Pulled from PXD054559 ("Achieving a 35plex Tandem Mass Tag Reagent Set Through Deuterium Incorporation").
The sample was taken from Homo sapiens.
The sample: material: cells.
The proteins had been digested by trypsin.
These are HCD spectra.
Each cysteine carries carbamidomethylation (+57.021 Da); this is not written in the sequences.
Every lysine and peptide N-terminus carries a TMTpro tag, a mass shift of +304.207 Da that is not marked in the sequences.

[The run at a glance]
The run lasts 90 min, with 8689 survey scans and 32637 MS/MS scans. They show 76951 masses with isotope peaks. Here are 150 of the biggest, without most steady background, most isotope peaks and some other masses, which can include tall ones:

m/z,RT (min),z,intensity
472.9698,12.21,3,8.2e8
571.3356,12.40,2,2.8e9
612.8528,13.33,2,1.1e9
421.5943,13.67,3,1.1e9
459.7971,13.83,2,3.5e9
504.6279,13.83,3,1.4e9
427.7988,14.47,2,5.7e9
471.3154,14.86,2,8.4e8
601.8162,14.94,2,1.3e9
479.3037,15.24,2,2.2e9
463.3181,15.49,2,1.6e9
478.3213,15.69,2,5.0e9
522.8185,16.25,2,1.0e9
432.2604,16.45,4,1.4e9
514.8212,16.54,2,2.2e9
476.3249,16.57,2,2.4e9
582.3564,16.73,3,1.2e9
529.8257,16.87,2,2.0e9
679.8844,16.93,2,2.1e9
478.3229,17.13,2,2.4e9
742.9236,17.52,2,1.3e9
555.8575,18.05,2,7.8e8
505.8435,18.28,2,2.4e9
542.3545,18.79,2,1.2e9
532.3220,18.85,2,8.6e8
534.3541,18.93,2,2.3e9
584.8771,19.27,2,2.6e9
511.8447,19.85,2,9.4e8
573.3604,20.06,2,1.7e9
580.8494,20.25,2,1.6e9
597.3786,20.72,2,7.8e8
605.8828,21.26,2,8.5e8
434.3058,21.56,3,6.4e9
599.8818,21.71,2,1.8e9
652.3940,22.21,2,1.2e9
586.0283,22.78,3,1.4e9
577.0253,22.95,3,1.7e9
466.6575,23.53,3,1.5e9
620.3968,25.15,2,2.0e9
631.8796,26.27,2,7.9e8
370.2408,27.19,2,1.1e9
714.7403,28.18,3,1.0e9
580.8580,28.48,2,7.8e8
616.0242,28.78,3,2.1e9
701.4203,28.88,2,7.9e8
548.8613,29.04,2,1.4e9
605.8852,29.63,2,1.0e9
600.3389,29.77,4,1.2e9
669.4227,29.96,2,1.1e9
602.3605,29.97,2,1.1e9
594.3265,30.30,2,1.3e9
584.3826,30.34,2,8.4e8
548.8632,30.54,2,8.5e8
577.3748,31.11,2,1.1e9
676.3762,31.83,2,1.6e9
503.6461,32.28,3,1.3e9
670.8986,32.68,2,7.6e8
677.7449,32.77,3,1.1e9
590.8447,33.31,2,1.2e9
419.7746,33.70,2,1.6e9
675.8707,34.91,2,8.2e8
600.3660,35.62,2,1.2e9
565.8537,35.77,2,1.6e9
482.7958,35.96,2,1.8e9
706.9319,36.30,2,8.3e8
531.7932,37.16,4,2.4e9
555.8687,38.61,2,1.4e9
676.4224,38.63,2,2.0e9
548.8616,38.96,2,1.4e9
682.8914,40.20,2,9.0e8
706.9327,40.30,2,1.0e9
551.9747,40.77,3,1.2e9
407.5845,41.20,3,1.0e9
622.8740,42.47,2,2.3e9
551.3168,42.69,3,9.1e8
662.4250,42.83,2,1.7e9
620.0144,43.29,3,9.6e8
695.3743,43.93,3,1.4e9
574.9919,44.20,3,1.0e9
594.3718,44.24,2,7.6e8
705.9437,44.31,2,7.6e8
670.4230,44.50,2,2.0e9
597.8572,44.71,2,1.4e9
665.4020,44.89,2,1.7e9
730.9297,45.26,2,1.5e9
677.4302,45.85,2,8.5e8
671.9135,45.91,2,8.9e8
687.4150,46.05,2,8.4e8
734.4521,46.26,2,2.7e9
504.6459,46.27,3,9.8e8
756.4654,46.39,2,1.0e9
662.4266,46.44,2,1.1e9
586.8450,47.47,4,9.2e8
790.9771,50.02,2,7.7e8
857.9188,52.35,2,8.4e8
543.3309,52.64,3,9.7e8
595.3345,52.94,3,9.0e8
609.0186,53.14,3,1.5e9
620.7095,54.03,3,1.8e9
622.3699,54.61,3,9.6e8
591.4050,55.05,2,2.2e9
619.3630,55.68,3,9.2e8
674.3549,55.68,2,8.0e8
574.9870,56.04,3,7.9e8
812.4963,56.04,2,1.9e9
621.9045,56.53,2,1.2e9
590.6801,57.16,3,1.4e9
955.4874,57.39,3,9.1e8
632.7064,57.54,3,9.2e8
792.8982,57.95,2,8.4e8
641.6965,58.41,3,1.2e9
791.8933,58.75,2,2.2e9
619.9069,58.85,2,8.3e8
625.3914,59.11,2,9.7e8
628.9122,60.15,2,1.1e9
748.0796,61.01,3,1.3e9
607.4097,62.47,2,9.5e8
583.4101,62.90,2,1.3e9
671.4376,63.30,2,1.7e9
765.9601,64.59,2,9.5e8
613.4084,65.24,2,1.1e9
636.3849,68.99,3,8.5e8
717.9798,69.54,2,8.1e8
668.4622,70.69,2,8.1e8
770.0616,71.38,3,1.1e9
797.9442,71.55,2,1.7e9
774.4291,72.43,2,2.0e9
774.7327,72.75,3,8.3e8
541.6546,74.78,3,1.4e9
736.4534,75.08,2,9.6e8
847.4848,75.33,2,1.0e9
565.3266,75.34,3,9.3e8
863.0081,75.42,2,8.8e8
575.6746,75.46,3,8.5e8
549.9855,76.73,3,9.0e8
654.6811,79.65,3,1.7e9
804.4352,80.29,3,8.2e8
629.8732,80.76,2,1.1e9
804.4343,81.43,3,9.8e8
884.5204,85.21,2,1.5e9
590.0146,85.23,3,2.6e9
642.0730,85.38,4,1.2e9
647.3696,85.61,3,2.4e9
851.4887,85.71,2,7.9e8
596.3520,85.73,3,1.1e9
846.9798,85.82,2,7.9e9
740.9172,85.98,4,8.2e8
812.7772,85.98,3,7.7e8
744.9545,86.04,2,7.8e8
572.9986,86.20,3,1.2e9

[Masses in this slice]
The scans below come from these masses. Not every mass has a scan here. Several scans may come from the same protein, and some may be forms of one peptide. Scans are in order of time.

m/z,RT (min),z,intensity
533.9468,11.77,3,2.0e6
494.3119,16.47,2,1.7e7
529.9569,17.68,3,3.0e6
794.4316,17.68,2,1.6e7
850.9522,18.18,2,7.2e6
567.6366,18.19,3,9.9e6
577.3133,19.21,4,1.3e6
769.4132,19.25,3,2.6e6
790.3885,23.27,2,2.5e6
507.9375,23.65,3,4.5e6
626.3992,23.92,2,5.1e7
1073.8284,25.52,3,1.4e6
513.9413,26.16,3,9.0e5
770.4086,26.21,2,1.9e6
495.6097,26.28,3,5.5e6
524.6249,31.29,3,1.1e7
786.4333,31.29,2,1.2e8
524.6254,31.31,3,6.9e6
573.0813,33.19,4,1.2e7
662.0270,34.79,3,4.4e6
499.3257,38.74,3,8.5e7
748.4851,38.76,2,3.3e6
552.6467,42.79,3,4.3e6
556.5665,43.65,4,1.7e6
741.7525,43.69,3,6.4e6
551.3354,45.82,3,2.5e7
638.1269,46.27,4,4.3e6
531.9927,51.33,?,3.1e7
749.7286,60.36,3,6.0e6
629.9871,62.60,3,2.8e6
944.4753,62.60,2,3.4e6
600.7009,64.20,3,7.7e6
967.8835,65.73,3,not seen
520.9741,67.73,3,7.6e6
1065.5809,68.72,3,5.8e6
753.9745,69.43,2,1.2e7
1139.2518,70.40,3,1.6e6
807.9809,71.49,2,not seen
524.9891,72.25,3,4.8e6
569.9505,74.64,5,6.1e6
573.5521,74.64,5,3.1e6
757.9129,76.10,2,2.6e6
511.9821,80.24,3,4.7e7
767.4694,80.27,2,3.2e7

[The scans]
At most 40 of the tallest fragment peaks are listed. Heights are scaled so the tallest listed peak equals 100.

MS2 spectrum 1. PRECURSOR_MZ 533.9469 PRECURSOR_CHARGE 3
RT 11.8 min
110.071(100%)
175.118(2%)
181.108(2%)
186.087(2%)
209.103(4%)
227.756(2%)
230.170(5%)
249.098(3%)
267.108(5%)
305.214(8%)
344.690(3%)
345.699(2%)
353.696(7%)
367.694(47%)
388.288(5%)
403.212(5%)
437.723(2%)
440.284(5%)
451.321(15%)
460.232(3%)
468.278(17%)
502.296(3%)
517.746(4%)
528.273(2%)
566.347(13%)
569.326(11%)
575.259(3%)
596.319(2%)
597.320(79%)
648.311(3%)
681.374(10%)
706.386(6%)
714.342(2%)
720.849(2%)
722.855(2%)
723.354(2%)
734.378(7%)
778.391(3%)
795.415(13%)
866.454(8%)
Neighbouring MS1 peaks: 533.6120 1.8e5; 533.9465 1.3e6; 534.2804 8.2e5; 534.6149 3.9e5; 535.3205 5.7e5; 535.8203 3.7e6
Shortlist:
1. YEHANDDK | 99%
Assigned peaks:
- 110.07: Imm-H
- 597.32: b2
- 367.69: b3(2+)
- 468.28: b1
- 451.32: y1
- 795.42: y4
- 566.35: y2
- 569.33: a2
- 681.37: y3
- 866.45: y5
- 305.21: intact tag
- 734.38: b3
- 706.39: a3
- 403.21: b4(2+)
- 440.28: a1
- 267.11: internal EH
- 209.10: internal HA
- 517.75: b6(2+)
- 575.26: b7(2+)
- 778.39: y4-NH3
- 460.23: b5(2+)
- 249.10: internal EH-H2O
- 186.09: internal AN
- 528.27: p-NH3(3+)
- 181.11: internal HA-CO

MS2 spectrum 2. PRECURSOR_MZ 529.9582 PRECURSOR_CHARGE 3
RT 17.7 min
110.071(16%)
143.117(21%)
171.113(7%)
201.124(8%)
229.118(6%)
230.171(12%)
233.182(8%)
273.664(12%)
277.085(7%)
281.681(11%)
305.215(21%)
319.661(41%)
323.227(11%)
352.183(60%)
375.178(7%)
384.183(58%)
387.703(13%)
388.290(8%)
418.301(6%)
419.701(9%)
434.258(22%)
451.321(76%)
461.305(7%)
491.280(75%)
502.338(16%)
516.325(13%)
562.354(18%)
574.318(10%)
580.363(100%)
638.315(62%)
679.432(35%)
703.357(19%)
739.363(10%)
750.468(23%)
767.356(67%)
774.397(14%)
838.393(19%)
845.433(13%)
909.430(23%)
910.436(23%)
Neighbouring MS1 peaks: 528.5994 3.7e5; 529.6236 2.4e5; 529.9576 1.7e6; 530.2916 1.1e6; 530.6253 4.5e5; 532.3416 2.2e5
Shortlist:
1. EGM[Oxidation]EAAVEK | 99%
Assigned peaks:
- 580.36: y2
- 451.32: y1
- 491.28: b2
- 767.36: b4
- 638.32: b3
- 679.43: y3
- 910.44: b6 13C
- 750.47: y4
- 909.43: b6
- 434.26: b1
- 143.12: internal AV-CO
- 305.22: intact tag
- 703.36: b4-CH4SO
- 838.39: b5
- 562.35: y2-H2O
- 774.40: b5-CH4SO
- 845.43: b6-CH4SO
- 281.68: y2-H2O(2+)
- 739.36: a4
- 574.32: b3-CH4SO
- 201.12: internal VE-CO
- 171.11: internal AV
- 277.09: internal M[Oxidation]E
- 229.12: internal VE

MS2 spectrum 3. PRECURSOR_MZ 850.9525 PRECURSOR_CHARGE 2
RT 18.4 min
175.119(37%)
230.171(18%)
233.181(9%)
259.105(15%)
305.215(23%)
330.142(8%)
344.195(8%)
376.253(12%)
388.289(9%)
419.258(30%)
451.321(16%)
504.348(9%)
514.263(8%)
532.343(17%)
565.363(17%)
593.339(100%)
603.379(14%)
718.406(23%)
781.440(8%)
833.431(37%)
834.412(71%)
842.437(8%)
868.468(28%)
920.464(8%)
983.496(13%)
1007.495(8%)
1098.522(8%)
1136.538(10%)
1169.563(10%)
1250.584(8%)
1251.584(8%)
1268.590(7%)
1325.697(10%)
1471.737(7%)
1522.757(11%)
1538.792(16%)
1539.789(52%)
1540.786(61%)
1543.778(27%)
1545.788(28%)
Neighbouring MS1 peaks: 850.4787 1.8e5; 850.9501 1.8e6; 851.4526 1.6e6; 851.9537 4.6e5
Shortlist:
1. NLADDSSENK | 99%
Assigned peaks:
- 833.43: b5
- 419.26: b1
- 868.47: y5
- 305.22: intact tag
- 718.41: b4
- 565.36: y2
- 532.34: b2
- 451.32: y1
- 603.38: b3
- 983.50: y6
- 1169.56: y8
- 1136.54: b8
- 504.35: a2
- 1098.52: y7
- 781.44: y4
- 1251.58: b9 13C
- 1250.58: b9
- 920.46: b6
- 1007.50: b7
- 842.44: p-NH3(2+)

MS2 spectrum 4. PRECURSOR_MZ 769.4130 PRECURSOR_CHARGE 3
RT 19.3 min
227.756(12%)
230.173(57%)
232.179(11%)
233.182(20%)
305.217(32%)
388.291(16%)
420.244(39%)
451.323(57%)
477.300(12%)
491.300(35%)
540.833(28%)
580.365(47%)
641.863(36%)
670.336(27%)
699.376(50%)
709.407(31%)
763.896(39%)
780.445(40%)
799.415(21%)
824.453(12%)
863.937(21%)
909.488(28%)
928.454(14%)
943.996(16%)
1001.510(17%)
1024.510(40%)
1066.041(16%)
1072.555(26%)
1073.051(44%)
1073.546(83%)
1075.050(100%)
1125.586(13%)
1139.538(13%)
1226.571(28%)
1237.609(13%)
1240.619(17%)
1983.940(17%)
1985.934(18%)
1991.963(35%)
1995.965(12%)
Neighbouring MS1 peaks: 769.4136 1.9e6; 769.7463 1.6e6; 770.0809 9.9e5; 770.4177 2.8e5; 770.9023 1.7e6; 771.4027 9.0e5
Shortlist:
1. DKEVSDDEAEEK | 99%
Assigned peaks:
- 451.32: y1
- 699.38: b7(2+)
- 580.37: y2
- 780.45: y4
- 1024.51: y6
- 420.24: b1
- 763.90: b8(2+)
- 641.86: b6(2+)
- 491.30: b3(2+)
- 305.22: intact tag
- 709.41: y3
- 540.83: b4(2+)
- 1226.57: y8
- 909.49: y5
- 799.42: b9(2+)
- 863.94: b10(2+)
- 944.00: y11(2+)
- 928.45: b11(2+)
- 1139.54: y7

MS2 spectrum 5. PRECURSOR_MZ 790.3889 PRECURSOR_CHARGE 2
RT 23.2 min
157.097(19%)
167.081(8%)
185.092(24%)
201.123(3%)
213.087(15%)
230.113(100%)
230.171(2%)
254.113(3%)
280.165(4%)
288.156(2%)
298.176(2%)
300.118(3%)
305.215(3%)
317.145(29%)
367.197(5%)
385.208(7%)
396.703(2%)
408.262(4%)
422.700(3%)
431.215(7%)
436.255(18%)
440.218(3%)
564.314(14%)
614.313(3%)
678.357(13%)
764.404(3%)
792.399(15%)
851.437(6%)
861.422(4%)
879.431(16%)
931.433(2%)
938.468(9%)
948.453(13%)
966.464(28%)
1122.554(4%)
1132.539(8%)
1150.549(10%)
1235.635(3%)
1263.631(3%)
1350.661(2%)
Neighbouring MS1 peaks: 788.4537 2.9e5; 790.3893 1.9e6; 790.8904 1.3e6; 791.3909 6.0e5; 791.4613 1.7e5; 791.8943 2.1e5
Shortlist:
1. MQNNSSPSISPN | 99%
Assigned peaks:
- 230.11: y2
- 317.15: y3
- 966.46: b6
- 185.09: internal SP
- 157.10: internal SP-CO
- 436.26: b1
- 879.43: b5
- 792.40: b4
- 213.09: y2-NH3
- 564.31: b2
- 678.36: b3
- 948.45: b6-H2O
- 1150.55: b8
- 938.47: a6
- 167.08: internal SP-H2O
- 1132.54: b8-H2O
- 385.21: internal SPSI
- 851.44: a5
- 1122.55: a8
- 280.17: internal PSI-H2O
- 861.42: b5-H2O
- 408.26: a1
- 614.31: y6
- 305.22: intact tag
- 1263.63: b9
- 764.40: a4
- 1235.64: a9
- 201.12: internal SI
- 300.12: y3-NH3
- 298.18: internal PSI
- 1350.66: b10
- 288.16: internal SIS

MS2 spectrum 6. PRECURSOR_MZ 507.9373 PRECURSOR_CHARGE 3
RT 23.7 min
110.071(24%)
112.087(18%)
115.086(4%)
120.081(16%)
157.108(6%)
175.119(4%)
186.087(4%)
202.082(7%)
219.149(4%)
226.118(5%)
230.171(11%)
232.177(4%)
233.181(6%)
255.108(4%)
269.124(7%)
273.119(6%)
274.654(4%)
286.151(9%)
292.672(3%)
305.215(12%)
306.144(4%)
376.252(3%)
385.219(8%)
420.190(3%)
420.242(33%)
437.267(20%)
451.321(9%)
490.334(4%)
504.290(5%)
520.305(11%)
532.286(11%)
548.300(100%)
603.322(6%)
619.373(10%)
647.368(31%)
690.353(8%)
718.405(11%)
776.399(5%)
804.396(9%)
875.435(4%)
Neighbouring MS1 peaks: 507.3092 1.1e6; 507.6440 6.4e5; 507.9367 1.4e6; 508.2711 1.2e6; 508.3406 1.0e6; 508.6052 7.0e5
Shortlist:
1. DQVANSAFVE[Dehydrated]R | 90%
Assigned peaks:
- 548.30: b2
- 420.24: b1
- 647.37: b3
- 112.09: Imm-R-NH3
- 120.08: Imm-F
- 305.22: intact tag
- 718.41: b4
- 520.31: a2
- 532.29: y4
- 619.37: a3
- 804.40: y7
- 286.15: y2
- 385.22: y3
- 690.35: y6
- 269.12: y2-NH3
- 202.08: internal NS
- 157.11: y1-H2O
- 603.32: y5
- 273.12: internal ANS
- 255.11: internal ANS-H2O
- 875.44: y8
- 186.09: internal AN
- 306.14: internal SAF
- 175.12: y1
- 420.19: internal NSAF

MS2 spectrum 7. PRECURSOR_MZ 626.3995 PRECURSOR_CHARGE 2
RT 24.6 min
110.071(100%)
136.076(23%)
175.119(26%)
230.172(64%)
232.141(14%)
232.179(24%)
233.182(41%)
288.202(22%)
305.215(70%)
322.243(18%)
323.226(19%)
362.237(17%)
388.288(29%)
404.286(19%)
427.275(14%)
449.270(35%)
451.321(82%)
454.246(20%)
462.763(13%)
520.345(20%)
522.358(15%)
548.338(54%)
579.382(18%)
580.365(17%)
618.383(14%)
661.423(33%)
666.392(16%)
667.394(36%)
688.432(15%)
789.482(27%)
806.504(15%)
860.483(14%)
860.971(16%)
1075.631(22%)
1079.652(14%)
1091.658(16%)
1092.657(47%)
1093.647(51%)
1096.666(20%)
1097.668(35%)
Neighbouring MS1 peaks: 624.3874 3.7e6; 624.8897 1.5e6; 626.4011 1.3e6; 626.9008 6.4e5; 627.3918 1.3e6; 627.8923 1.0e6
Shortlist: unknown

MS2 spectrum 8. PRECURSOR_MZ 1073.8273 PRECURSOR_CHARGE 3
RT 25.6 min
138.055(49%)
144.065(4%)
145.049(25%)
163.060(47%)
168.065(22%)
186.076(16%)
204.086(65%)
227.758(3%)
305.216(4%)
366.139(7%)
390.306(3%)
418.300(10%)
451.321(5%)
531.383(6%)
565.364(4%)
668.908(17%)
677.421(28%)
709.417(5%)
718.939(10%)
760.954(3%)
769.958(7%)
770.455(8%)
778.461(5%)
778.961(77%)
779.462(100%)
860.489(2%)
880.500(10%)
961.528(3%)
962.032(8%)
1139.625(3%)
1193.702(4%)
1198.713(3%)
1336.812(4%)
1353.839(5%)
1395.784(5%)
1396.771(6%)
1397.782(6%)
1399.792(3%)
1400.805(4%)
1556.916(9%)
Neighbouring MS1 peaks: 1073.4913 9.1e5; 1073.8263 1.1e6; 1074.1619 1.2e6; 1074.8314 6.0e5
Shortlist:
1. ILN[Glycan:HexNAc2Hex9]GSNK via the M+1 peak | 90%
Assigned peaks:
- 779.46: Y1(2+) 13C
- 778.96: Y1(2+)
- 204.09: ox HexNAc
- 138.06: ox HexNAc fragment
- 677.42: Y0(2+)
- 168.07: ox HexNAc-2H2O
- 186.08: ox HexNAc-H2O
- 418.30: b1
- 880.50: Y2(2+)
- 1556.92: Y1
- 962.03: Y3(2+) 13C
- 366.14: ox HexHexNAc
- 531.38: b2
- 709.42: y4
- 451.32: y1
- 1353.84: Y0
- 305.22: intact tag
- 565.36: y2
- 144.07: ox HexNAc fragment
- 961.53: Y3(2+)
- 390.31: a1

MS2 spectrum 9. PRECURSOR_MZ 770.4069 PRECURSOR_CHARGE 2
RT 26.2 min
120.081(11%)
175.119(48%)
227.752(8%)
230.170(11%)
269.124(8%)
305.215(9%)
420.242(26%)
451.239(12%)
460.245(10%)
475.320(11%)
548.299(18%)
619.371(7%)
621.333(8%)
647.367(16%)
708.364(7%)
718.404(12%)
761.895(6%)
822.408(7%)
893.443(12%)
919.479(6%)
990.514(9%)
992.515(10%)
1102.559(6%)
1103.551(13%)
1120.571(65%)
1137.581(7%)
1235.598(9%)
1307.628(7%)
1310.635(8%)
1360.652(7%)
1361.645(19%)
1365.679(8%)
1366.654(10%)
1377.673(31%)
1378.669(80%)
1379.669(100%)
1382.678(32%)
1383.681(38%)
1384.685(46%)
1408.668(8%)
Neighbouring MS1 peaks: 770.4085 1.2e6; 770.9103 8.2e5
Relative to scan 6, the neutral mass is about 18.01 Da heavier. Shared peaks include that scan's b1, b2, b3, b4 and y1. Shifted by that mass: that scan's y5 to 621.33, y6 to 708.36, y7 to 822.41, y8 to 893.44.
Shortlist:
1. DQVANSAFVER | 99%
Assigned peaks:
- 1120.57: y10
- 175.12: y1
- 420.24: b1
- 548.30: b2
- 647.37: b3
- 1103.55: y10-NH3
- 893.44: y8
- 718.40: b4
- 120.08: Imm-F
- 992.52: y9
- 305.22: intact tag
- 990.51: b7
- 1365.68: b10
- 621.33: y5
- 822.41: y7
- 708.36: y6
- 619.37: a3
- 1137.58: b8
- 1102.56: y10-H2O
- 919.48: b6
- 761.90: p-NH3(2+)

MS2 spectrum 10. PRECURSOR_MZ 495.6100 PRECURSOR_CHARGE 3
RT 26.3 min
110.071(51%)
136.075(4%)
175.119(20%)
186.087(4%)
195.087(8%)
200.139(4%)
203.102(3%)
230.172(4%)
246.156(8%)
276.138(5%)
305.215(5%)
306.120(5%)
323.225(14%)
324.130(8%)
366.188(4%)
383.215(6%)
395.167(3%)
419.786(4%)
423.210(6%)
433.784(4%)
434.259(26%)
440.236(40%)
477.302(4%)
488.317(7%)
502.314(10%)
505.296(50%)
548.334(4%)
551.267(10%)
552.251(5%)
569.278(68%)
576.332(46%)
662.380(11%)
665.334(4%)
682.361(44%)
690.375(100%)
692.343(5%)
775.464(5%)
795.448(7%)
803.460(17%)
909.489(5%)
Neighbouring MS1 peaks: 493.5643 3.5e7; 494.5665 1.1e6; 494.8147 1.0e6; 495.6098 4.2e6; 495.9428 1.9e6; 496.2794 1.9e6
Shortlist:
1. EAANLLEGHAR | 99%
Assigned peaks:
- 690.38: b4
- 569.28: y5
- 110.07: Imm-H
- 505.30: b2
- 576.33: b3
- 682.36: y6
- 440.24: y4
- 434.26: b1
- 175.12: y1
- 803.46: b5
- 662.38: a4
- 551.27: y5-H2O
- 246.16: y2
- 324.13: internal EGH
- 195.09: internal GH
- 795.45: y7
- 423.21: y4-NH3
- 383.22: y3
- 552.25: y5-NH3
- 306.12: internal EGH-H2O
- 305.22: intact tag
- 909.49: y8
- 775.46: a5
- 276.14: y5-H2O(2+)
- 186.09: internal AN
- 366.19: y3-NH3
- 548.33: a3
- 477.30: a2
- 665.33: y6-NH3
- 395.17: internal EGHA

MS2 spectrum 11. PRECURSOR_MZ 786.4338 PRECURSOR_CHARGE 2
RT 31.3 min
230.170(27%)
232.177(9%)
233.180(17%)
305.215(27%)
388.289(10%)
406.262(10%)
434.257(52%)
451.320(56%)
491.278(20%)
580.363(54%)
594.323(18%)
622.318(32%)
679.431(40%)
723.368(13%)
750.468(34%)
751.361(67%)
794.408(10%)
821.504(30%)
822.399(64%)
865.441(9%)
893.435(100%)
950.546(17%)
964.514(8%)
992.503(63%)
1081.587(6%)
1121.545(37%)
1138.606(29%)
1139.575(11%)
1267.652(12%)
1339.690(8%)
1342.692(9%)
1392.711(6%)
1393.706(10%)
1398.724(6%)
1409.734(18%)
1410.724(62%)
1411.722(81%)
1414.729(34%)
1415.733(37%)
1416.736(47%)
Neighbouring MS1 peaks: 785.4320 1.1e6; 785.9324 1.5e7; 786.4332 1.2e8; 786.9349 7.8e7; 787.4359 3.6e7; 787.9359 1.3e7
Relative to scan 2, this peptide measures about 16.00 Da lighter. Recurring here: scan 2's b1, b2, y1, y2, y3 and y4. Shifted by that mass: that scan's b3 to 622.32, b4 to 751.36, b5 to 822.40, b6 to 893.44.
Shortlist:
1. EGMEAAVEK | 99%
Assigned peaks:
- 893.44: b6
- 751.36: b4
- 822.40: b5
- 992.50: b7
- 451.32: y1
- 580.36: y2
- 434.26: b1
- 679.43: y3
- 1121.55: b8
- 750.47: y4
- 622.32: b3
- 821.50: y5
- 1138.61: y8
- 305.22: intact tag
- 491.28: b2
- 594.32: a3
- 950.55: y6
- 723.37: a4
- 406.26: a1
- 794.41: a5
- 865.44: a6
- 964.51: a7
- 1081.59: y7

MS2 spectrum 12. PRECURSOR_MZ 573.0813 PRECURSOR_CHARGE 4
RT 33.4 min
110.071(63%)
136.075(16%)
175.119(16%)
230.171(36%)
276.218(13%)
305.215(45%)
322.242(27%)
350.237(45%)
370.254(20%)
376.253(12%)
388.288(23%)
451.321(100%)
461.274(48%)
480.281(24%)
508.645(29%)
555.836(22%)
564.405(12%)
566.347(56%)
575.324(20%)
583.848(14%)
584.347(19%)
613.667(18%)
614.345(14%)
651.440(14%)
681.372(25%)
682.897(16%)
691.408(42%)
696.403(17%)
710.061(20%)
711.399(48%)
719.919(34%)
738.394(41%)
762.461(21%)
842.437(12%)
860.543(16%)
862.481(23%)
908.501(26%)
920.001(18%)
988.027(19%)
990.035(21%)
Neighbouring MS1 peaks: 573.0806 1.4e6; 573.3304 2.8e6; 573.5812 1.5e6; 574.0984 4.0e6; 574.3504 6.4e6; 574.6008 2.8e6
Shortlist:
1. KRPFEDGLGDDK | 99%
Assigned peaks:
- 451.32: y1
- 566.35: y2
- 461.27: b6(3+)
- 711.40: b7-NH3(2+)
- 305.22: intact tag
- 691.41: b6(2+)
- 738.39: y4
- 719.92: b7(2+)
- 908.50: y6
- 681.37: y3
- 480.28: b7(3+)
- 862.48: b10(2+)
- 575.32: b10(3+)
- 920.00: b11(2+)
- 613.67: b11(3+)
- 682.90: b6-NH3(2+)

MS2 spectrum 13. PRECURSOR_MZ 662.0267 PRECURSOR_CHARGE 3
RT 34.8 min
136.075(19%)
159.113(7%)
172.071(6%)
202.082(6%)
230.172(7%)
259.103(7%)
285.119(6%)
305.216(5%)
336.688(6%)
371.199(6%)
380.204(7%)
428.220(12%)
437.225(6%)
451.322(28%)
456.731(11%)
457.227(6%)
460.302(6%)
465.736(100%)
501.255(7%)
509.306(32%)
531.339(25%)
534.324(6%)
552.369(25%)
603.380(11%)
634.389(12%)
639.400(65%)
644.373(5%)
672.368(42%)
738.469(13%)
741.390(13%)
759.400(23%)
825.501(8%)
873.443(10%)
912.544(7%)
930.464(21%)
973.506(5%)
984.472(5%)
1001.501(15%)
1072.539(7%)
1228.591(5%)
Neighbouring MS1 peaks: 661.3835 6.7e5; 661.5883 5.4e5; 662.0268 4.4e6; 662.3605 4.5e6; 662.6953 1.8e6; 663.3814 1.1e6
Shortlist:
1. GFYSNGAASSVSTK | 99%
Assigned peaks:
- 639.40: y3
- 672.37: b3
- 509.31: b2
- 451.32: y1
- 552.37: y2
- 759.40: b4
- 930.46: b6
- 136.08: Imm-Y
- 1001.50: b7
- 741.39: b4-H2O
- 738.47: y4
- 873.44: b5
- 825.50: y5
- 1072.54: b8
- 259.10: internal SNG
- 172.07: internal NG
- 202.08: internal SN
- 644.37: a3
- 1228.59: b10-H2O
- 305.22: intact tag
- 984.47: b7-NH3
- 973.51: a7

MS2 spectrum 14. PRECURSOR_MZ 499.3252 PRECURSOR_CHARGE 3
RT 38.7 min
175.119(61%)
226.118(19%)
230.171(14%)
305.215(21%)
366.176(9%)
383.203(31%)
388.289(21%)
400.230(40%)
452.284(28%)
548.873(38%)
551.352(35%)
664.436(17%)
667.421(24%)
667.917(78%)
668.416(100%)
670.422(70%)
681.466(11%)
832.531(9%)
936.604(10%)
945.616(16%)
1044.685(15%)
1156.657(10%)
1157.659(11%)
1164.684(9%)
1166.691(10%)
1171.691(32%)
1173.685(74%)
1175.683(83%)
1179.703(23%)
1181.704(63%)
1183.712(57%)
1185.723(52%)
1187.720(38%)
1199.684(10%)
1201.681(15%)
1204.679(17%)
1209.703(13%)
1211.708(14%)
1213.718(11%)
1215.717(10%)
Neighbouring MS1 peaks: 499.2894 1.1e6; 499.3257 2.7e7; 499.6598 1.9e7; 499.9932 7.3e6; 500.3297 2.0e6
Shortlist:
1. FVLKPQR | 99%
Assigned peaks:
- 175.12: y1
- 400.23: y3
- 548.87: b4(2+)
- 551.35: b2
- 383.20: y3-NH3
- 452.28: b1
- 305.22: intact tag
- 664.44: b3
- 945.62: y5
- 1044.69: y6
- 832.53: y4

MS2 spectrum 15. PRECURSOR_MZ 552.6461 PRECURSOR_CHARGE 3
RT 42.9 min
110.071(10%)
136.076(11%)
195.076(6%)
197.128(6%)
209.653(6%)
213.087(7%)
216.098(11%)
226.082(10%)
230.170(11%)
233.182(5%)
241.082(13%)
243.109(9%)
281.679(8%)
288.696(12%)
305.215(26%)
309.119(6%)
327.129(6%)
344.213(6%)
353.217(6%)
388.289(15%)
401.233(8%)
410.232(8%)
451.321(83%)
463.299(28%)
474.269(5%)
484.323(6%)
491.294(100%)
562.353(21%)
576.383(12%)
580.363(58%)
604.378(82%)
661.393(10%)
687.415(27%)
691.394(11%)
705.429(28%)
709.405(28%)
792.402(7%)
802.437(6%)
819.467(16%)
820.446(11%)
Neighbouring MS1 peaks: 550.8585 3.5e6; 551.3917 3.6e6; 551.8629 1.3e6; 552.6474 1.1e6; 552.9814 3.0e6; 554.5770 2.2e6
Shortlist:
1. WLTNQEEK | 99%
Assigned peaks:
- 491.29: b1
- 451.32: y1
- 604.38: b2
- 580.36: y2
- 463.30: a1
- 709.41: y3
- 705.43: b3
- 687.42: b3-H2O
- 305.22: intact tag
- 562.35: y2-H2O
- 819.47: b4
- 576.38: a2
- 691.39: y3-H2O
- 216.10: internal TN
- 243.11: internal NQ
- 281.68: y2-H2O(2+)
- 410.23: y4-H2O(2+)
- 802.44: b4-NH3

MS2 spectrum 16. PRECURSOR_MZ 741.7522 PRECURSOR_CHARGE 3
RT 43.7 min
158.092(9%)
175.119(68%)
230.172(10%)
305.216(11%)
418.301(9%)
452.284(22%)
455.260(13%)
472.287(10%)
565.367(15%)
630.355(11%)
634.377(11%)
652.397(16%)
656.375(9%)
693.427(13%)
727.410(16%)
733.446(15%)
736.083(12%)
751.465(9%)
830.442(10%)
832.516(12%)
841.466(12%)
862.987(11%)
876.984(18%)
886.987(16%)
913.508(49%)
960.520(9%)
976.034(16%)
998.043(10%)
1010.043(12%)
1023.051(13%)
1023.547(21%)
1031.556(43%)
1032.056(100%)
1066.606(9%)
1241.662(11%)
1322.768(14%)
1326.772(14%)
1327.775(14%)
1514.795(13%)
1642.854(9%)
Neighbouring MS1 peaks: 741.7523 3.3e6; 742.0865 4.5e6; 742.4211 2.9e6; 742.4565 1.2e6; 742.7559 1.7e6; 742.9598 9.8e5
Shortlist:
1. FIQTTASTRPSVSAPTVR | 90%
Assigned peaks:
- 175.12: y1
- 913.51: y9
- 452.28: b1
- 565.37: b2
- 693.43: b3
- 455.26: y4-NH3
- 736.08: p-NH3(3+)
- 305.22: intact tag
- 630.36: y6
- 472.29: y4
- 158.09: y1-NH3

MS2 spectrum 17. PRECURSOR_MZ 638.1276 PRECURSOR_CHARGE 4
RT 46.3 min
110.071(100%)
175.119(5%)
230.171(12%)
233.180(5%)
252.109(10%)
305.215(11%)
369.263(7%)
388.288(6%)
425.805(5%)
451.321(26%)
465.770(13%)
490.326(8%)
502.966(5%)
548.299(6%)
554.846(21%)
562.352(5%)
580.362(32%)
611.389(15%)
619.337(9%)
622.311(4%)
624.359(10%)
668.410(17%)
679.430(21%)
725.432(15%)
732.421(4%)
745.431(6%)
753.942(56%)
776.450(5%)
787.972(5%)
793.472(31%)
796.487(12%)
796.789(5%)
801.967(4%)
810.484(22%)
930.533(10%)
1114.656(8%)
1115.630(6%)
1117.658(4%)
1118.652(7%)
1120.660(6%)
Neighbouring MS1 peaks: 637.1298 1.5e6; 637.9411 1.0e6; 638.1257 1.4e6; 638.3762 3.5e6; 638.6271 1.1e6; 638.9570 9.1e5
Shortlist:
1. KIEEINNGLHNVEK | 99%
Assigned peaks:
- 110.07: Imm-H
- 753.94: b8(2+)
- 580.36: y2
- 793.47: y4
- 451.32: y1
- 810.48: b9(2+)
- 554.85: b4(2+)
- 679.43: y3
- 668.41: b6(2+)
- 725.43: b7(2+)
- 611.39: b5(2+)
- 465.77: y5(2+)
- 305.22: intact tag
- 252.11: internal HN
- 930.53: y5
- 624.36: b11(3+)
- 490.33: b3(2+)
- 369.26: b1(2+)
- 745.43: b8-NH3(2+)
- 776.45: y4-NH3
- 425.81: b2(2+)
- 562.35: y2-H2O
- 801.97: b9-NH3(2+)

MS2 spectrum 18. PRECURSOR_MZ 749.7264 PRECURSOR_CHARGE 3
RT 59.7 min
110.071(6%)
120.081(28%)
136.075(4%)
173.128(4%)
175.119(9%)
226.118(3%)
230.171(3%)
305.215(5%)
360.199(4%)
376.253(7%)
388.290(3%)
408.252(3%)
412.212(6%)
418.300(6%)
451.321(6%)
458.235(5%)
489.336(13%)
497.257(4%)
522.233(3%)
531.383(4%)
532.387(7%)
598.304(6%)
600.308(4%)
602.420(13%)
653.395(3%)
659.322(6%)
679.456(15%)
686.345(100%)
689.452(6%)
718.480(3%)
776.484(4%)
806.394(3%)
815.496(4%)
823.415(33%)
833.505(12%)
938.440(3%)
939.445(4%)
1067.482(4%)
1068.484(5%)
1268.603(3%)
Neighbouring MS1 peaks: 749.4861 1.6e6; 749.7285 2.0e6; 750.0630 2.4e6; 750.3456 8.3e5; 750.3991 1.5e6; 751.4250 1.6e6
Shortlist:
1. ALLSSGFSLEDPQTHANR | 99%
Assigned peaks:
- 823.42: y7
- 120.08: Imm-F
- 489.34: b2
- 602.42: b3
- 833.51: b6
- 175.12: y1
- 376.25: b1
- 689.45: b4
- 598.30: y5
- 412.21: y7(2+)
- 110.07: Imm-H
- 305.22: intact tag
- 1068.48: y9 13C
- 497.26: y4
- 939.45: y8 13C
- 1067.48: y9
- 815.50: b6-H2O
- 776.48: b5
- 360.20: y3
- 938.44: y8
- 806.39: y7-NH3
- 226.12: internal PQ

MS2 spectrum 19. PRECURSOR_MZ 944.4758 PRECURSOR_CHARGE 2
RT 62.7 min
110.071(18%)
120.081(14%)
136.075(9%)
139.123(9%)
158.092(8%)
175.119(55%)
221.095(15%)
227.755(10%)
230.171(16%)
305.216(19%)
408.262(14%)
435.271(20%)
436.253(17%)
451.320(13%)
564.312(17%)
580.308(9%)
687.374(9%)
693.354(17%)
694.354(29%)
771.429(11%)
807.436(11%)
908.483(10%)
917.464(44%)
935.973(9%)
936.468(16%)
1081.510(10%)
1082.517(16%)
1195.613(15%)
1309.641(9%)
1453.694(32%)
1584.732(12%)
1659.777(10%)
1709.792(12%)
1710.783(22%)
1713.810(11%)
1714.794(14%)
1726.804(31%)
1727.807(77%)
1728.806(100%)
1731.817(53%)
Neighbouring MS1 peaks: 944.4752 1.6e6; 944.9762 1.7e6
Shortlist:
1. MGSNLTASEEEFLR | 99%
Assigned peaks:
- 175.12: y1
- 1453.69: b11
- 694.35: b4
- 435.27: y3
- 305.22: intact tag
- 564.31: y4
- 436.25: b1
- 693.35: y5
- 936.47: p-NH3(2+) 13C
- 1195.61: b9
- 120.08: Imm-F
- 408.26: a1
- 1713.81: b13
- 807.44: b5
- 908.48: b6
- 1081.51: y9
- 580.31: b3
- 935.97: p-NH3(2+)
- 158.09: y1-NH3

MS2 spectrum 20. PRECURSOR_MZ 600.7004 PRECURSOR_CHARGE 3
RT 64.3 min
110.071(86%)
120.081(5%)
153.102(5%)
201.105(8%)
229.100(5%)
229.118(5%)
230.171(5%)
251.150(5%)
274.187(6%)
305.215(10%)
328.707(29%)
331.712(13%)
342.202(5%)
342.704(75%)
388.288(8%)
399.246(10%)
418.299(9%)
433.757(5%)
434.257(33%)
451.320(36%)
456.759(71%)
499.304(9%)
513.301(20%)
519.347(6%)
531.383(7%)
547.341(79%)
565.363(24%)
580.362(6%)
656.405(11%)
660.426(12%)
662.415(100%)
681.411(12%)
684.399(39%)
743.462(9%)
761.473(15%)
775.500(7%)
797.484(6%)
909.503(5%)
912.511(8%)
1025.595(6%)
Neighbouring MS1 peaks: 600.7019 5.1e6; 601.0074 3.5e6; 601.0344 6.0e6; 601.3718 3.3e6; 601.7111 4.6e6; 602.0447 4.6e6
Shortlist:
1. ELHIN[Deamidated]LIPNK | 99%
Assigned peaks:
- 662.42: y3
- 110.07: Imm-H
- 547.34: b2
- 342.70: b3(2+)
- 456.76: b5(2+)
- 684.40: b3
- 451.32: y1
- 434.26: b1
- 565.36: y2
- 513.30: b6(2+)
- 331.71: y3(2+)
- 656.41: a3
- 399.25: b4(2+)
- 305.22: intact tag
- 912.51: b5
- 775.50: y4
- 1025.60: b6
- 519.35: a2
- 797.48: b4
- 229.12: internal IN[Deamidated]
- 251.15: internal LH
- 342.20: internal IN[Deamidated]L

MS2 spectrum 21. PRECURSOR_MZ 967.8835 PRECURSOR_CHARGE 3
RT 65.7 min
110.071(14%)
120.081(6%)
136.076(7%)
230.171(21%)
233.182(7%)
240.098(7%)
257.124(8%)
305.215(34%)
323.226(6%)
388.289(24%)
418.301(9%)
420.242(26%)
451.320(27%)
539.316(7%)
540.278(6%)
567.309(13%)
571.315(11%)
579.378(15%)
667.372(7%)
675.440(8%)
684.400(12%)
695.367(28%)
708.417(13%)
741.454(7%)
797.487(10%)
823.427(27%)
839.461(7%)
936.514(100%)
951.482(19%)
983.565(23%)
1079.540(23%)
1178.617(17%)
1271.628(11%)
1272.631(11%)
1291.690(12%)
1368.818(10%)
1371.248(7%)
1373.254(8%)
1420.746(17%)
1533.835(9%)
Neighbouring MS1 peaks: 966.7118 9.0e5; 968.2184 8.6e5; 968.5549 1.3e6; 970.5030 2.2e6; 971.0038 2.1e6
Shortlist:
1. DFQQQQVLELKPMEQK | 99%
Assigned peaks:
- 936.51: y5
- 305.22: intact tag
- 695.37: b3
- 823.43: b4
- 451.32: y1
- 420.24: b1
- 983.57: b11(2+)
- 1079.54: b6
- 951.48: b5
- 1178.62: b7
- 1420.75: b9
- 579.38: y2
- 567.31: b2
- 708.42: y3
- 1291.69: b8
- 1368.82: y6
- 1533.84: b10
- 257.12: internal QQ
- 675.44: internal ELK
- 741.45: y7(2+)
- 539.32: a2
- 667.37: a3
- 839.46: y4
- 120.08: Imm-F

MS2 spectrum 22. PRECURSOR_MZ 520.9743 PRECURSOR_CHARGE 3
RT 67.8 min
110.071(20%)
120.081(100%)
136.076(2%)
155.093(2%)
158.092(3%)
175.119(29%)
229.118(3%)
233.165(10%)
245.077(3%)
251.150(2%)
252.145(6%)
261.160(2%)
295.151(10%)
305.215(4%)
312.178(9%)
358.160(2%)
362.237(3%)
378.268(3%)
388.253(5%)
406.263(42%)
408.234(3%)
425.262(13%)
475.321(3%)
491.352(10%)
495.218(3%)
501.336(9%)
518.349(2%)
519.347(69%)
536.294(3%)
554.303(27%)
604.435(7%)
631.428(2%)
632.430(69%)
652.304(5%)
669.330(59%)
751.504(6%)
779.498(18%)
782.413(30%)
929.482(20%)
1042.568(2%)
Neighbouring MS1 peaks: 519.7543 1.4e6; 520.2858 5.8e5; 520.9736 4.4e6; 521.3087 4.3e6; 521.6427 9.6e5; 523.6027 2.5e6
Shortlist:
1. TILFIDEIHR | 99%
Assigned peaks:
- 120.08: Imm-F
- 632.43: b3
- 519.35: b2
- 669.33: y5
- 406.26: b1
- 782.41: y6
- 175.12: y1
- 554.30: y4
- 110.07: Imm-H
- 929.48: y7
- 779.50: b4
- 425.26: y3
- 491.35: a2
- 295.15: y2-NH3
- 233.17: internal LF-CO
- 312.18: y2
- 501.34: b2-H2O
- 604.44: a3
- 751.50: a4
- 652.30: y5-NH3
- 305.22: intact tag
- 536.29: y4-H2O
- 158.09: y1-NH3
- 378.27: a1
- 408.23: y3-NH3
- 245.08: internal DE
- 229.12: internal ID
- 495.22: internal DEIH
- 261.16: internal LF
- 1042.57: y8
- 358.16: internal IDE
- 251.15: internal IH

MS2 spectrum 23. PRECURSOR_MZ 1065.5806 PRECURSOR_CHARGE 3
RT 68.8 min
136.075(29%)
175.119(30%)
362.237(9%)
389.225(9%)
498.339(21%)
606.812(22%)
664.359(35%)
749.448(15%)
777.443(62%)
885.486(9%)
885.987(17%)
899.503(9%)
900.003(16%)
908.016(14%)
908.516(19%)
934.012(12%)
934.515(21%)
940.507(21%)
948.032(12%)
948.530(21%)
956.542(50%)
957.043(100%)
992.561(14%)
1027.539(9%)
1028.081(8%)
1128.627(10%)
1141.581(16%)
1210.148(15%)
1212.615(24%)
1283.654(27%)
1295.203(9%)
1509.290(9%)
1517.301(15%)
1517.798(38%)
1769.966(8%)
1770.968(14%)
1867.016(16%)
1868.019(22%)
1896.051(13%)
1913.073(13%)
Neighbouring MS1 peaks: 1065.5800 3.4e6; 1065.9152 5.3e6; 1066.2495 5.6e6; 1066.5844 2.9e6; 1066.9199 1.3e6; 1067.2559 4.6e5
Shortlist:
1. GSGTGIYSNAAPPPVTYQGNLYR[Dimethyl]PLLR | 35%
2. something else | 65%
Assigned peaks:
- 957.04: y16(2+) 13C
- 777.44: b6
- 956.54: y16(2+)
- 664.36: b5
- 175.12: y1
- 136.08: Imm-Y
- 1283.65: b11
- 1212.62: b10
- 498.34: y4
- 940.51: b7
- 948.53: y16-NH3(2+) 13C
- 908.52: y15(2+) 13C
- 900.00: y15-NH3(2+) 13C
- 1141.58: b9
- 749.45: a6
- 908.02: y15(2+)
- 948.03: y16-NH3(2+)
- 1027.54: b8
- 899.50: y15-NH3(2+)
- 362.24: b1

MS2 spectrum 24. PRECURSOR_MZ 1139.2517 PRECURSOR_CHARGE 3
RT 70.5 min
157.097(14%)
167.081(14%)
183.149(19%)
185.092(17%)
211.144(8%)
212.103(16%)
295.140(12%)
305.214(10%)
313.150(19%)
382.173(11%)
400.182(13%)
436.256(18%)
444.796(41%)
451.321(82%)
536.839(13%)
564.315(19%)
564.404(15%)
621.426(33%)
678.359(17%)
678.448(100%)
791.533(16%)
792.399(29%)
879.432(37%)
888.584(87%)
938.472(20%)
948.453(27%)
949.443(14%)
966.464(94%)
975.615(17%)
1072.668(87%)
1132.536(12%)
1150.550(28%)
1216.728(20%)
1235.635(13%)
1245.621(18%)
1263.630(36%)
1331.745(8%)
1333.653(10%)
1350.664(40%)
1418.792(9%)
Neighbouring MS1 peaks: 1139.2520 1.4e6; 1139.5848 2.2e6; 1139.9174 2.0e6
Relative to scan 5, this peptide measures about 1835.97 Da heavier. Shared peaks include that scan's b2, b3, b4, b5, b6, b8, b9 and b10.
Shortlist:
1. MQNNSSPSISPNTSFTSDGSPSPLGGIK | 99%
Assigned peaks:
- 678.45: y4
- 966.46: b6
- 1072.67: y8
- 888.58: y6
- 451.32: y1
- 444.80: y6(2+)
- 1350.66: b10
- 879.43: b5
- 1263.63: b9
- 621.43: y3
- 792.40: b4
- 1150.55: b8
- 948.45: b6-H2O
- 938.47: a6
- 1216.73: y10
- 564.32: b2
- 183.15: internal PL-CO
- 313.15: internal PNT
- 436.26: b1
- 1245.62: b9-H2O
- 678.36: b3
- 975.62: y7
- 185.09: internal SP
- 212.10: internal PN
- 791.53: y5
- 564.40: y2
- 167.08: internal SP-H2O
- 949.44: b6-NH3
- 157.10: internal SP-CO
- 536.84: y8(2+)
- 1235.64: a9
- 400.18: internal SPNT
- 295.14: internal PNT-H2O
- 1132.54: b8-H2O
- 305.21: intact tag
- 1418.79: y12
- 211.14: internal PL
- 1331.75: y11

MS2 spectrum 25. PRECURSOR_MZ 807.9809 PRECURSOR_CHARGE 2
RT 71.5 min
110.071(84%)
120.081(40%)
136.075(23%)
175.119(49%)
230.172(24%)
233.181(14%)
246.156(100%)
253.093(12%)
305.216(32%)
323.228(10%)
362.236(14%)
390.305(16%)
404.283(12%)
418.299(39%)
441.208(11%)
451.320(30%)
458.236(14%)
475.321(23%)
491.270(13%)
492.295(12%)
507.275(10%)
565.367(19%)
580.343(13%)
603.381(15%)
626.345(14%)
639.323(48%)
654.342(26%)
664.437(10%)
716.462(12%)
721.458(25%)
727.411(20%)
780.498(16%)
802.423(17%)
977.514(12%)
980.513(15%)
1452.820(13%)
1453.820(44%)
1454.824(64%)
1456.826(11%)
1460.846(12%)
Shortlist:
1. GIQLNTILPDAR | 99%
Assigned peaks:
- 246.16: y2
- 175.12: y1
- 305.22: intact tag
- 475.32: b2
- 603.38: b3
- 362.24: b1
- 458.24: y4
- 716.46: b4
- 441.21: y4-NH3

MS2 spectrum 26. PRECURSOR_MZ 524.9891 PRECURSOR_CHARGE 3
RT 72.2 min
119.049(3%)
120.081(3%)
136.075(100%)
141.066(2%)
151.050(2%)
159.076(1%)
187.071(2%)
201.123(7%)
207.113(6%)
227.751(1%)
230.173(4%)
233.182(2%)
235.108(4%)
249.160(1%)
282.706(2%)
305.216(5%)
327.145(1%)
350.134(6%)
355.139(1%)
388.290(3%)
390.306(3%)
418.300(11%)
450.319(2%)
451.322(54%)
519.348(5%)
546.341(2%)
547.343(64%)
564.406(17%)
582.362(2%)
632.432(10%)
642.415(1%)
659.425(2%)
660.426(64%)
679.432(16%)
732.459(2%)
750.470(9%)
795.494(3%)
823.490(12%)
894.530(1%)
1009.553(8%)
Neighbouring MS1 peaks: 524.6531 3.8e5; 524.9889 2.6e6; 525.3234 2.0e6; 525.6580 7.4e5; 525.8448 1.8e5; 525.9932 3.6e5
Shortlist:
1. LEIYADLK | 99%
Assigned peaks:
- 136.08: Imm-Y
- 547.34: b2
- 660.43: b3
- 451.32: y1
- 564.41: y2
- 679.43: y3
- 823.49: b4
- 418.30: b1
- 632.43: a3
- 750.47: y4
- 1009.55: b6
- 350.13: internal YAD
- 207.11: internal YA-CO
- 305.22: intact tag
- 519.35: a2
- 235.11: internal YA
- 390.31: a1
- 795.49: a4
- 187.07: internal AD
- 732.46: y4-H2O
- 282.71: y2(2+)
- 894.53: b5
- 642.42: b3-H2O
- 159.08: internal AD-CO

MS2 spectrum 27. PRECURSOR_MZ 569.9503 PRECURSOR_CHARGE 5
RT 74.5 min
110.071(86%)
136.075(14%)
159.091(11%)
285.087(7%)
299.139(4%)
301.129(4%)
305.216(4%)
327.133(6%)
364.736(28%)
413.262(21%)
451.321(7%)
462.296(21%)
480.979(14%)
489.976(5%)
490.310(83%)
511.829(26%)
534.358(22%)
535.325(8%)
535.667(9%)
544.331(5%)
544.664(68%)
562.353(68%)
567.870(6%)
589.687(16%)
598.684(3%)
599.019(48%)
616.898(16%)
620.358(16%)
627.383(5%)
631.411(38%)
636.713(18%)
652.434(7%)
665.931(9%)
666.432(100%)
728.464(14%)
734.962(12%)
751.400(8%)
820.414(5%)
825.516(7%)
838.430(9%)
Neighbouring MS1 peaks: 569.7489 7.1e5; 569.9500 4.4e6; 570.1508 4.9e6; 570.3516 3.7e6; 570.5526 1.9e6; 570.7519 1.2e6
Shortlist:
1. KADVIPVHYYLIPPPT[Dehydrated]K | 90%
Assigned peaks:
- 666.43: b7(2+)
- 110.07: Imm-H
- 490.31: b8(3+)
- 544.66: b9(3+)
- 599.02: b10(3+)
- 631.41: y3
- 364.74: y4(2+)
- 511.83: b4(2+)
- 534.36: y2
- 462.30: b3(2+)
- 413.26: y5(2+)
- 636.71: b11(3+)
- 616.90: b6(2+)
- 728.46: y4
- 136.08: Imm-Y
- 734.96: b8(2+)
- 825.52: y5
- 451.32: y1
- 327.13: internal YY
- 299.14: internal YY-CO
- 305.22: intact tag
- 301.13: internal HY

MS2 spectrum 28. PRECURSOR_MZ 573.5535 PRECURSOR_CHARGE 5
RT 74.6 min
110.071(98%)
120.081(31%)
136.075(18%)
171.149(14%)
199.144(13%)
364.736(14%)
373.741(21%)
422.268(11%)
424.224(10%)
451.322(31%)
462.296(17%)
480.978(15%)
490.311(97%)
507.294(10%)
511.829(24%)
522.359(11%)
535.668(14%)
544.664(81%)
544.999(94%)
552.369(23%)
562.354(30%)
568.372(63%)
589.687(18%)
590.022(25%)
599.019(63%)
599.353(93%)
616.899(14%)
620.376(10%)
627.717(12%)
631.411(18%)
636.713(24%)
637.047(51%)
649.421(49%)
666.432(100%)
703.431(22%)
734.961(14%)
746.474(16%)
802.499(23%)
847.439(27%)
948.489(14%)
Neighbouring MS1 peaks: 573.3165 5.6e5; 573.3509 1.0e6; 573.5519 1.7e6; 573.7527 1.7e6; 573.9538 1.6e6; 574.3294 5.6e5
Against scan 27, this peptide measures about 18.02 Da heavier. The peaks in common include scan 27's b6(2+), b7(2+), b8(2+), b8(3+), b9(3+), b10(3+), b11(3+) and y1. Shifted by that mass, divided by the ion's charge: that scan's y2 to 552.37, y3 to 649.42, y4 to 746.47, y4(2+) to 373.74, y5(2+) to 422.27.
Shortlist:
1. KADVIPVHYYLIPPPTK | 99%
Assigned peaks:
- 666.43: b7(2+)
- 110.07: Imm-H
- 490.31: b8(3+)
- 545.00: b9(3+) 13C
- 599.35: b10(3+) 13C
- 544.66: b9(3+)
- 568.37: b5(2+)
- 599.02: b10(3+)
- 637.05: b11(3+) 13C
- 649.42: y3
- 451.32: y1
- 636.71: b11(3+)
- 511.83: b4(2+)
- 552.37: y2
- 373.74: y4(2+)
- 631.41: y3-H2O
- 136.08: Imm-Y
- 462.30: b3(2+)
- 746.47: y4
- 616.90: b6(2+)
- 734.96: b8(2+)
- 364.74: y4-H2O(2+)
- 422.27: y5(2+)

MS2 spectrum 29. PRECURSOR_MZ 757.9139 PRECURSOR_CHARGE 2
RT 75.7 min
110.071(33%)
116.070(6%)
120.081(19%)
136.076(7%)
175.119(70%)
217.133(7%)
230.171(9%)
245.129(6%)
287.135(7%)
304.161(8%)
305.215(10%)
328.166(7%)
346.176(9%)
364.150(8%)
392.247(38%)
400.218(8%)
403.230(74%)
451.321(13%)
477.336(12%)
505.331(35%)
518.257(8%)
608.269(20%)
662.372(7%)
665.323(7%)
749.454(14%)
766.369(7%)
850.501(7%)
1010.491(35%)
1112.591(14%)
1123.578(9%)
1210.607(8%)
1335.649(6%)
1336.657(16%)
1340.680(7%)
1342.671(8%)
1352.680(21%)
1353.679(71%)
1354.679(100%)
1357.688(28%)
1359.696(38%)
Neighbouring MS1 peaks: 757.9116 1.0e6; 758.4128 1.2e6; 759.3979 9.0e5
Shortlist:
1. SLPFTFDVER | 99%
Assigned peaks:
- 403.23: y3
- 175.12: y1
- 392.25: b1
- 505.33: b2
- 1010.49: y8
- 608.27: internal PFTFD
- 120.08: Imm-F
- 1112.59: b7
- 749.45: b4
- 477.34: a2
- 305.22: intact tag
- 346.18: internal PFT
- 1123.58: y9
- 304.16: y2
- 364.15: internal TFD
- 518.26: y4
- 287.14: y2-NH3
- 766.37: y6
- 850.50: b5
- 328.17: internal PFT-H2O
- 217.13: internal PF-CO
- 665.32: y5
- 245.13: internal PF

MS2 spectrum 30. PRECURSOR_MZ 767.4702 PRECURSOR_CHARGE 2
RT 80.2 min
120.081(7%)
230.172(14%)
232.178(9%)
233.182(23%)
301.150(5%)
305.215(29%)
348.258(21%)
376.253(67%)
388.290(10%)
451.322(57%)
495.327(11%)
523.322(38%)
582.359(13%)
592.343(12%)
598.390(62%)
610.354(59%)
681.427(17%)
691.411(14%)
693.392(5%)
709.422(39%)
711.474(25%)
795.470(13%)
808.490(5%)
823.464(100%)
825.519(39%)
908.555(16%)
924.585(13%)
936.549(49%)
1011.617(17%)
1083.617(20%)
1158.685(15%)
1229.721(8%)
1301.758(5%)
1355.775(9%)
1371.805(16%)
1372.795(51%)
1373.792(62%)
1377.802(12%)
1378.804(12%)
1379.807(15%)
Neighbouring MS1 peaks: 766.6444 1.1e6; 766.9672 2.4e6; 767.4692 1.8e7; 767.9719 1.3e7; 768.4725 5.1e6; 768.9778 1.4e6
Shortlist:
1. AFSVNIFK | 99%
Assigned peaks:
- 823.46: b5
- 376.25: b1
- 598.39: y2
- 610.35: b3
- 451.32: y1
- 936.55: b6
- 709.42: b4
- 825.52: y4
- 523.32: b2
- 305.22: intact tag
- 711.47: y3
- 348.26: a1
- 1083.62: b7
- 1011.62: y6
- 681.43: a4
- 908.56: a6
- 1158.69: y7
- 691.41: b4-H2O
- 924.59: y5
- 582.36: a3
- 795.47: a5
- 592.34: b3-H2O
- 495.33: a2
- 120.08: Imm-F
- 301.15: internal SVN
- 808.49: y4-NH3

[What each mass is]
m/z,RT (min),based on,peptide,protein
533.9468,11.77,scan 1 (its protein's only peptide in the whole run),YEHANDDK,PDXDC1 (rests on one peptide)
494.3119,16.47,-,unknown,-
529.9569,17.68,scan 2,EGM[Oxidation]EAAVEK,XRN2
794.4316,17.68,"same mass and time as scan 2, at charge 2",EGM[Oxidation]EAAVEK,XRN2
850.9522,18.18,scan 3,NLADDSSENK,RFC1
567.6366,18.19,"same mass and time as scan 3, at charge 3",NLADDSSENK,RFC1
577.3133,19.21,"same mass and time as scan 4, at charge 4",DKEVSDDEAEEK,HSP90AA1
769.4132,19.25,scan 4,DKEVSDDEAEEK,HSP90AA1
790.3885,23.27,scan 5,MQNNSSPSISPN,XRN2
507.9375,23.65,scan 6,DQVANSAFVE[Dehydrated]R,HSP90AA1
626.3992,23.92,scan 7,unknown,-
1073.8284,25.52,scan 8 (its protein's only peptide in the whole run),ILN[Glycan:HexNAc2Hex9]GSNK via the M+1 peak,SEL1L (rests on one peptide)
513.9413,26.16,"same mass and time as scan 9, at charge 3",DQVANSAFVER,HSP90AA1
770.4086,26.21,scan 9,DQVANSAFVER,HSP90AA1
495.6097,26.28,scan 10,EAANLLEGHAR,GOLIM4
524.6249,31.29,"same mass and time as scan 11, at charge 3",EGMEAAVEK,XRN2
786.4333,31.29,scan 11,EGMEAAVEK,XRN2
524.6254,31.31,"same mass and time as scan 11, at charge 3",EGMEAAVEK,XRN2
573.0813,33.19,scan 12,KRPFEDGLGDDK,STRBP
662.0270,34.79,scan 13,GFYSNGAASSVSTK,RFC1
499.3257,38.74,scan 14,FVLKPQR,GSS
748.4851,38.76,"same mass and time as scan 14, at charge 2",FVLKPQR,GSS
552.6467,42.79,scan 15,WLTNQEEK,SYNE2
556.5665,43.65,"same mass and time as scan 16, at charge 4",FIQTTASTRPSVSAPTVR,SBNO1
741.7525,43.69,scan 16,FIQTTASTRPSVSAPTVR,SBNO1
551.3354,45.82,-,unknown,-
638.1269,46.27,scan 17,KIEEINNGLHNVEK,SYNE2
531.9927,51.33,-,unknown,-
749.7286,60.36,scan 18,ALLSSGFSLEDPQTHANR,HSP90AA1
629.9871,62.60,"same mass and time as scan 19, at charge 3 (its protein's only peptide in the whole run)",MGSNLTASEEEFLR,CTNNBIP1 (rests on one peptide)
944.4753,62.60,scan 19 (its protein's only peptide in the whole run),MGSNLTASEEEFLR,CTNNBIP1 (rests on one peptide)
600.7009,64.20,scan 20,ELHIN[Deamidated]LIPNK,HSP90AA1 (or a close relative)
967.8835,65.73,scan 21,DFQQQQVLELKPMEQK,SYNE2
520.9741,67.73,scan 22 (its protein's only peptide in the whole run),TILFIDEIHR,WRNIP1 (rests on one peptide)
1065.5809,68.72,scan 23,GSGTGIYSNAAPPPVTYQGNLYR[Dimethyl]PLLR (only a guess),"XRN2, if the peptide is right"
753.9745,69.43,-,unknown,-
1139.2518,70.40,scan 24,MQNNSSPSISPNTSFTSDGSPSPLGGIK,XRN2
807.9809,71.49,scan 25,GIQLNTILPDAR,LAMP1
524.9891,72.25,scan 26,LEIYADLK,SBNO1
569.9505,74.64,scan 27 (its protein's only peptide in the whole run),KADVIPVHYYLIPPPT[Dehydrated]K,TPP2 (rests on one peptide)
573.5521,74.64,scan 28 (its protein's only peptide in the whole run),KADVIPVHYYLIPPPTK,TPP2 (rests on one peptide)
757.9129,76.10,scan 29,SLPFTFDVER,XRN2
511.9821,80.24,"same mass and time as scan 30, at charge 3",AFSVNIFK,LAMP1
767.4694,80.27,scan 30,AFSVNIFK,LAMP1

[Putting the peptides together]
- Scans 2, 5, 11, 24 and 29: 4 peptides of 5'-3' exoribonuclease 2 (XRN2, Q9H0D6). These scans cover residues 124-132, 321-330 and 466-493 of its 950 residues. Scan 23 may belong here too.
- Scans 3 and 13: 2 peptides of Replication factor C subunit 1 (RFC1, P35251). These scans cover residues 571-580 and 701-714 of its 1148 residues.
- Scans 4, 6, 9, 18 and 20: 4 peptides of Heat shock protein HSP 90-alpha (HSP90AA1, P07900). These scans cover residues 75-84, 227-238, 500-510 and 670-687 of its 732 residues. 1 of the peptides could also come from a close relative.
- Scans 15, 17 and 21: 3 peptides of Nesprin-2 (SYNE2, Q8WXH0). These scans cover residues 1958-1965, 3691-3704 and 4381-4396 of its 6885 residues.
- Scans 16 and 26: 2 peptides of Protein strawberry notch homolog 1 (SBNO1, A3KN83). These scans cover residues 123-140 and 1244-1251 of its 1393 residues.
- Scans 25 and 30: 2 peptides of Lysosome-associated membrane glycoprotein 1 (LAMP1, P11279). These scans cover residues 303-314 and 349-356 of its 417 residues.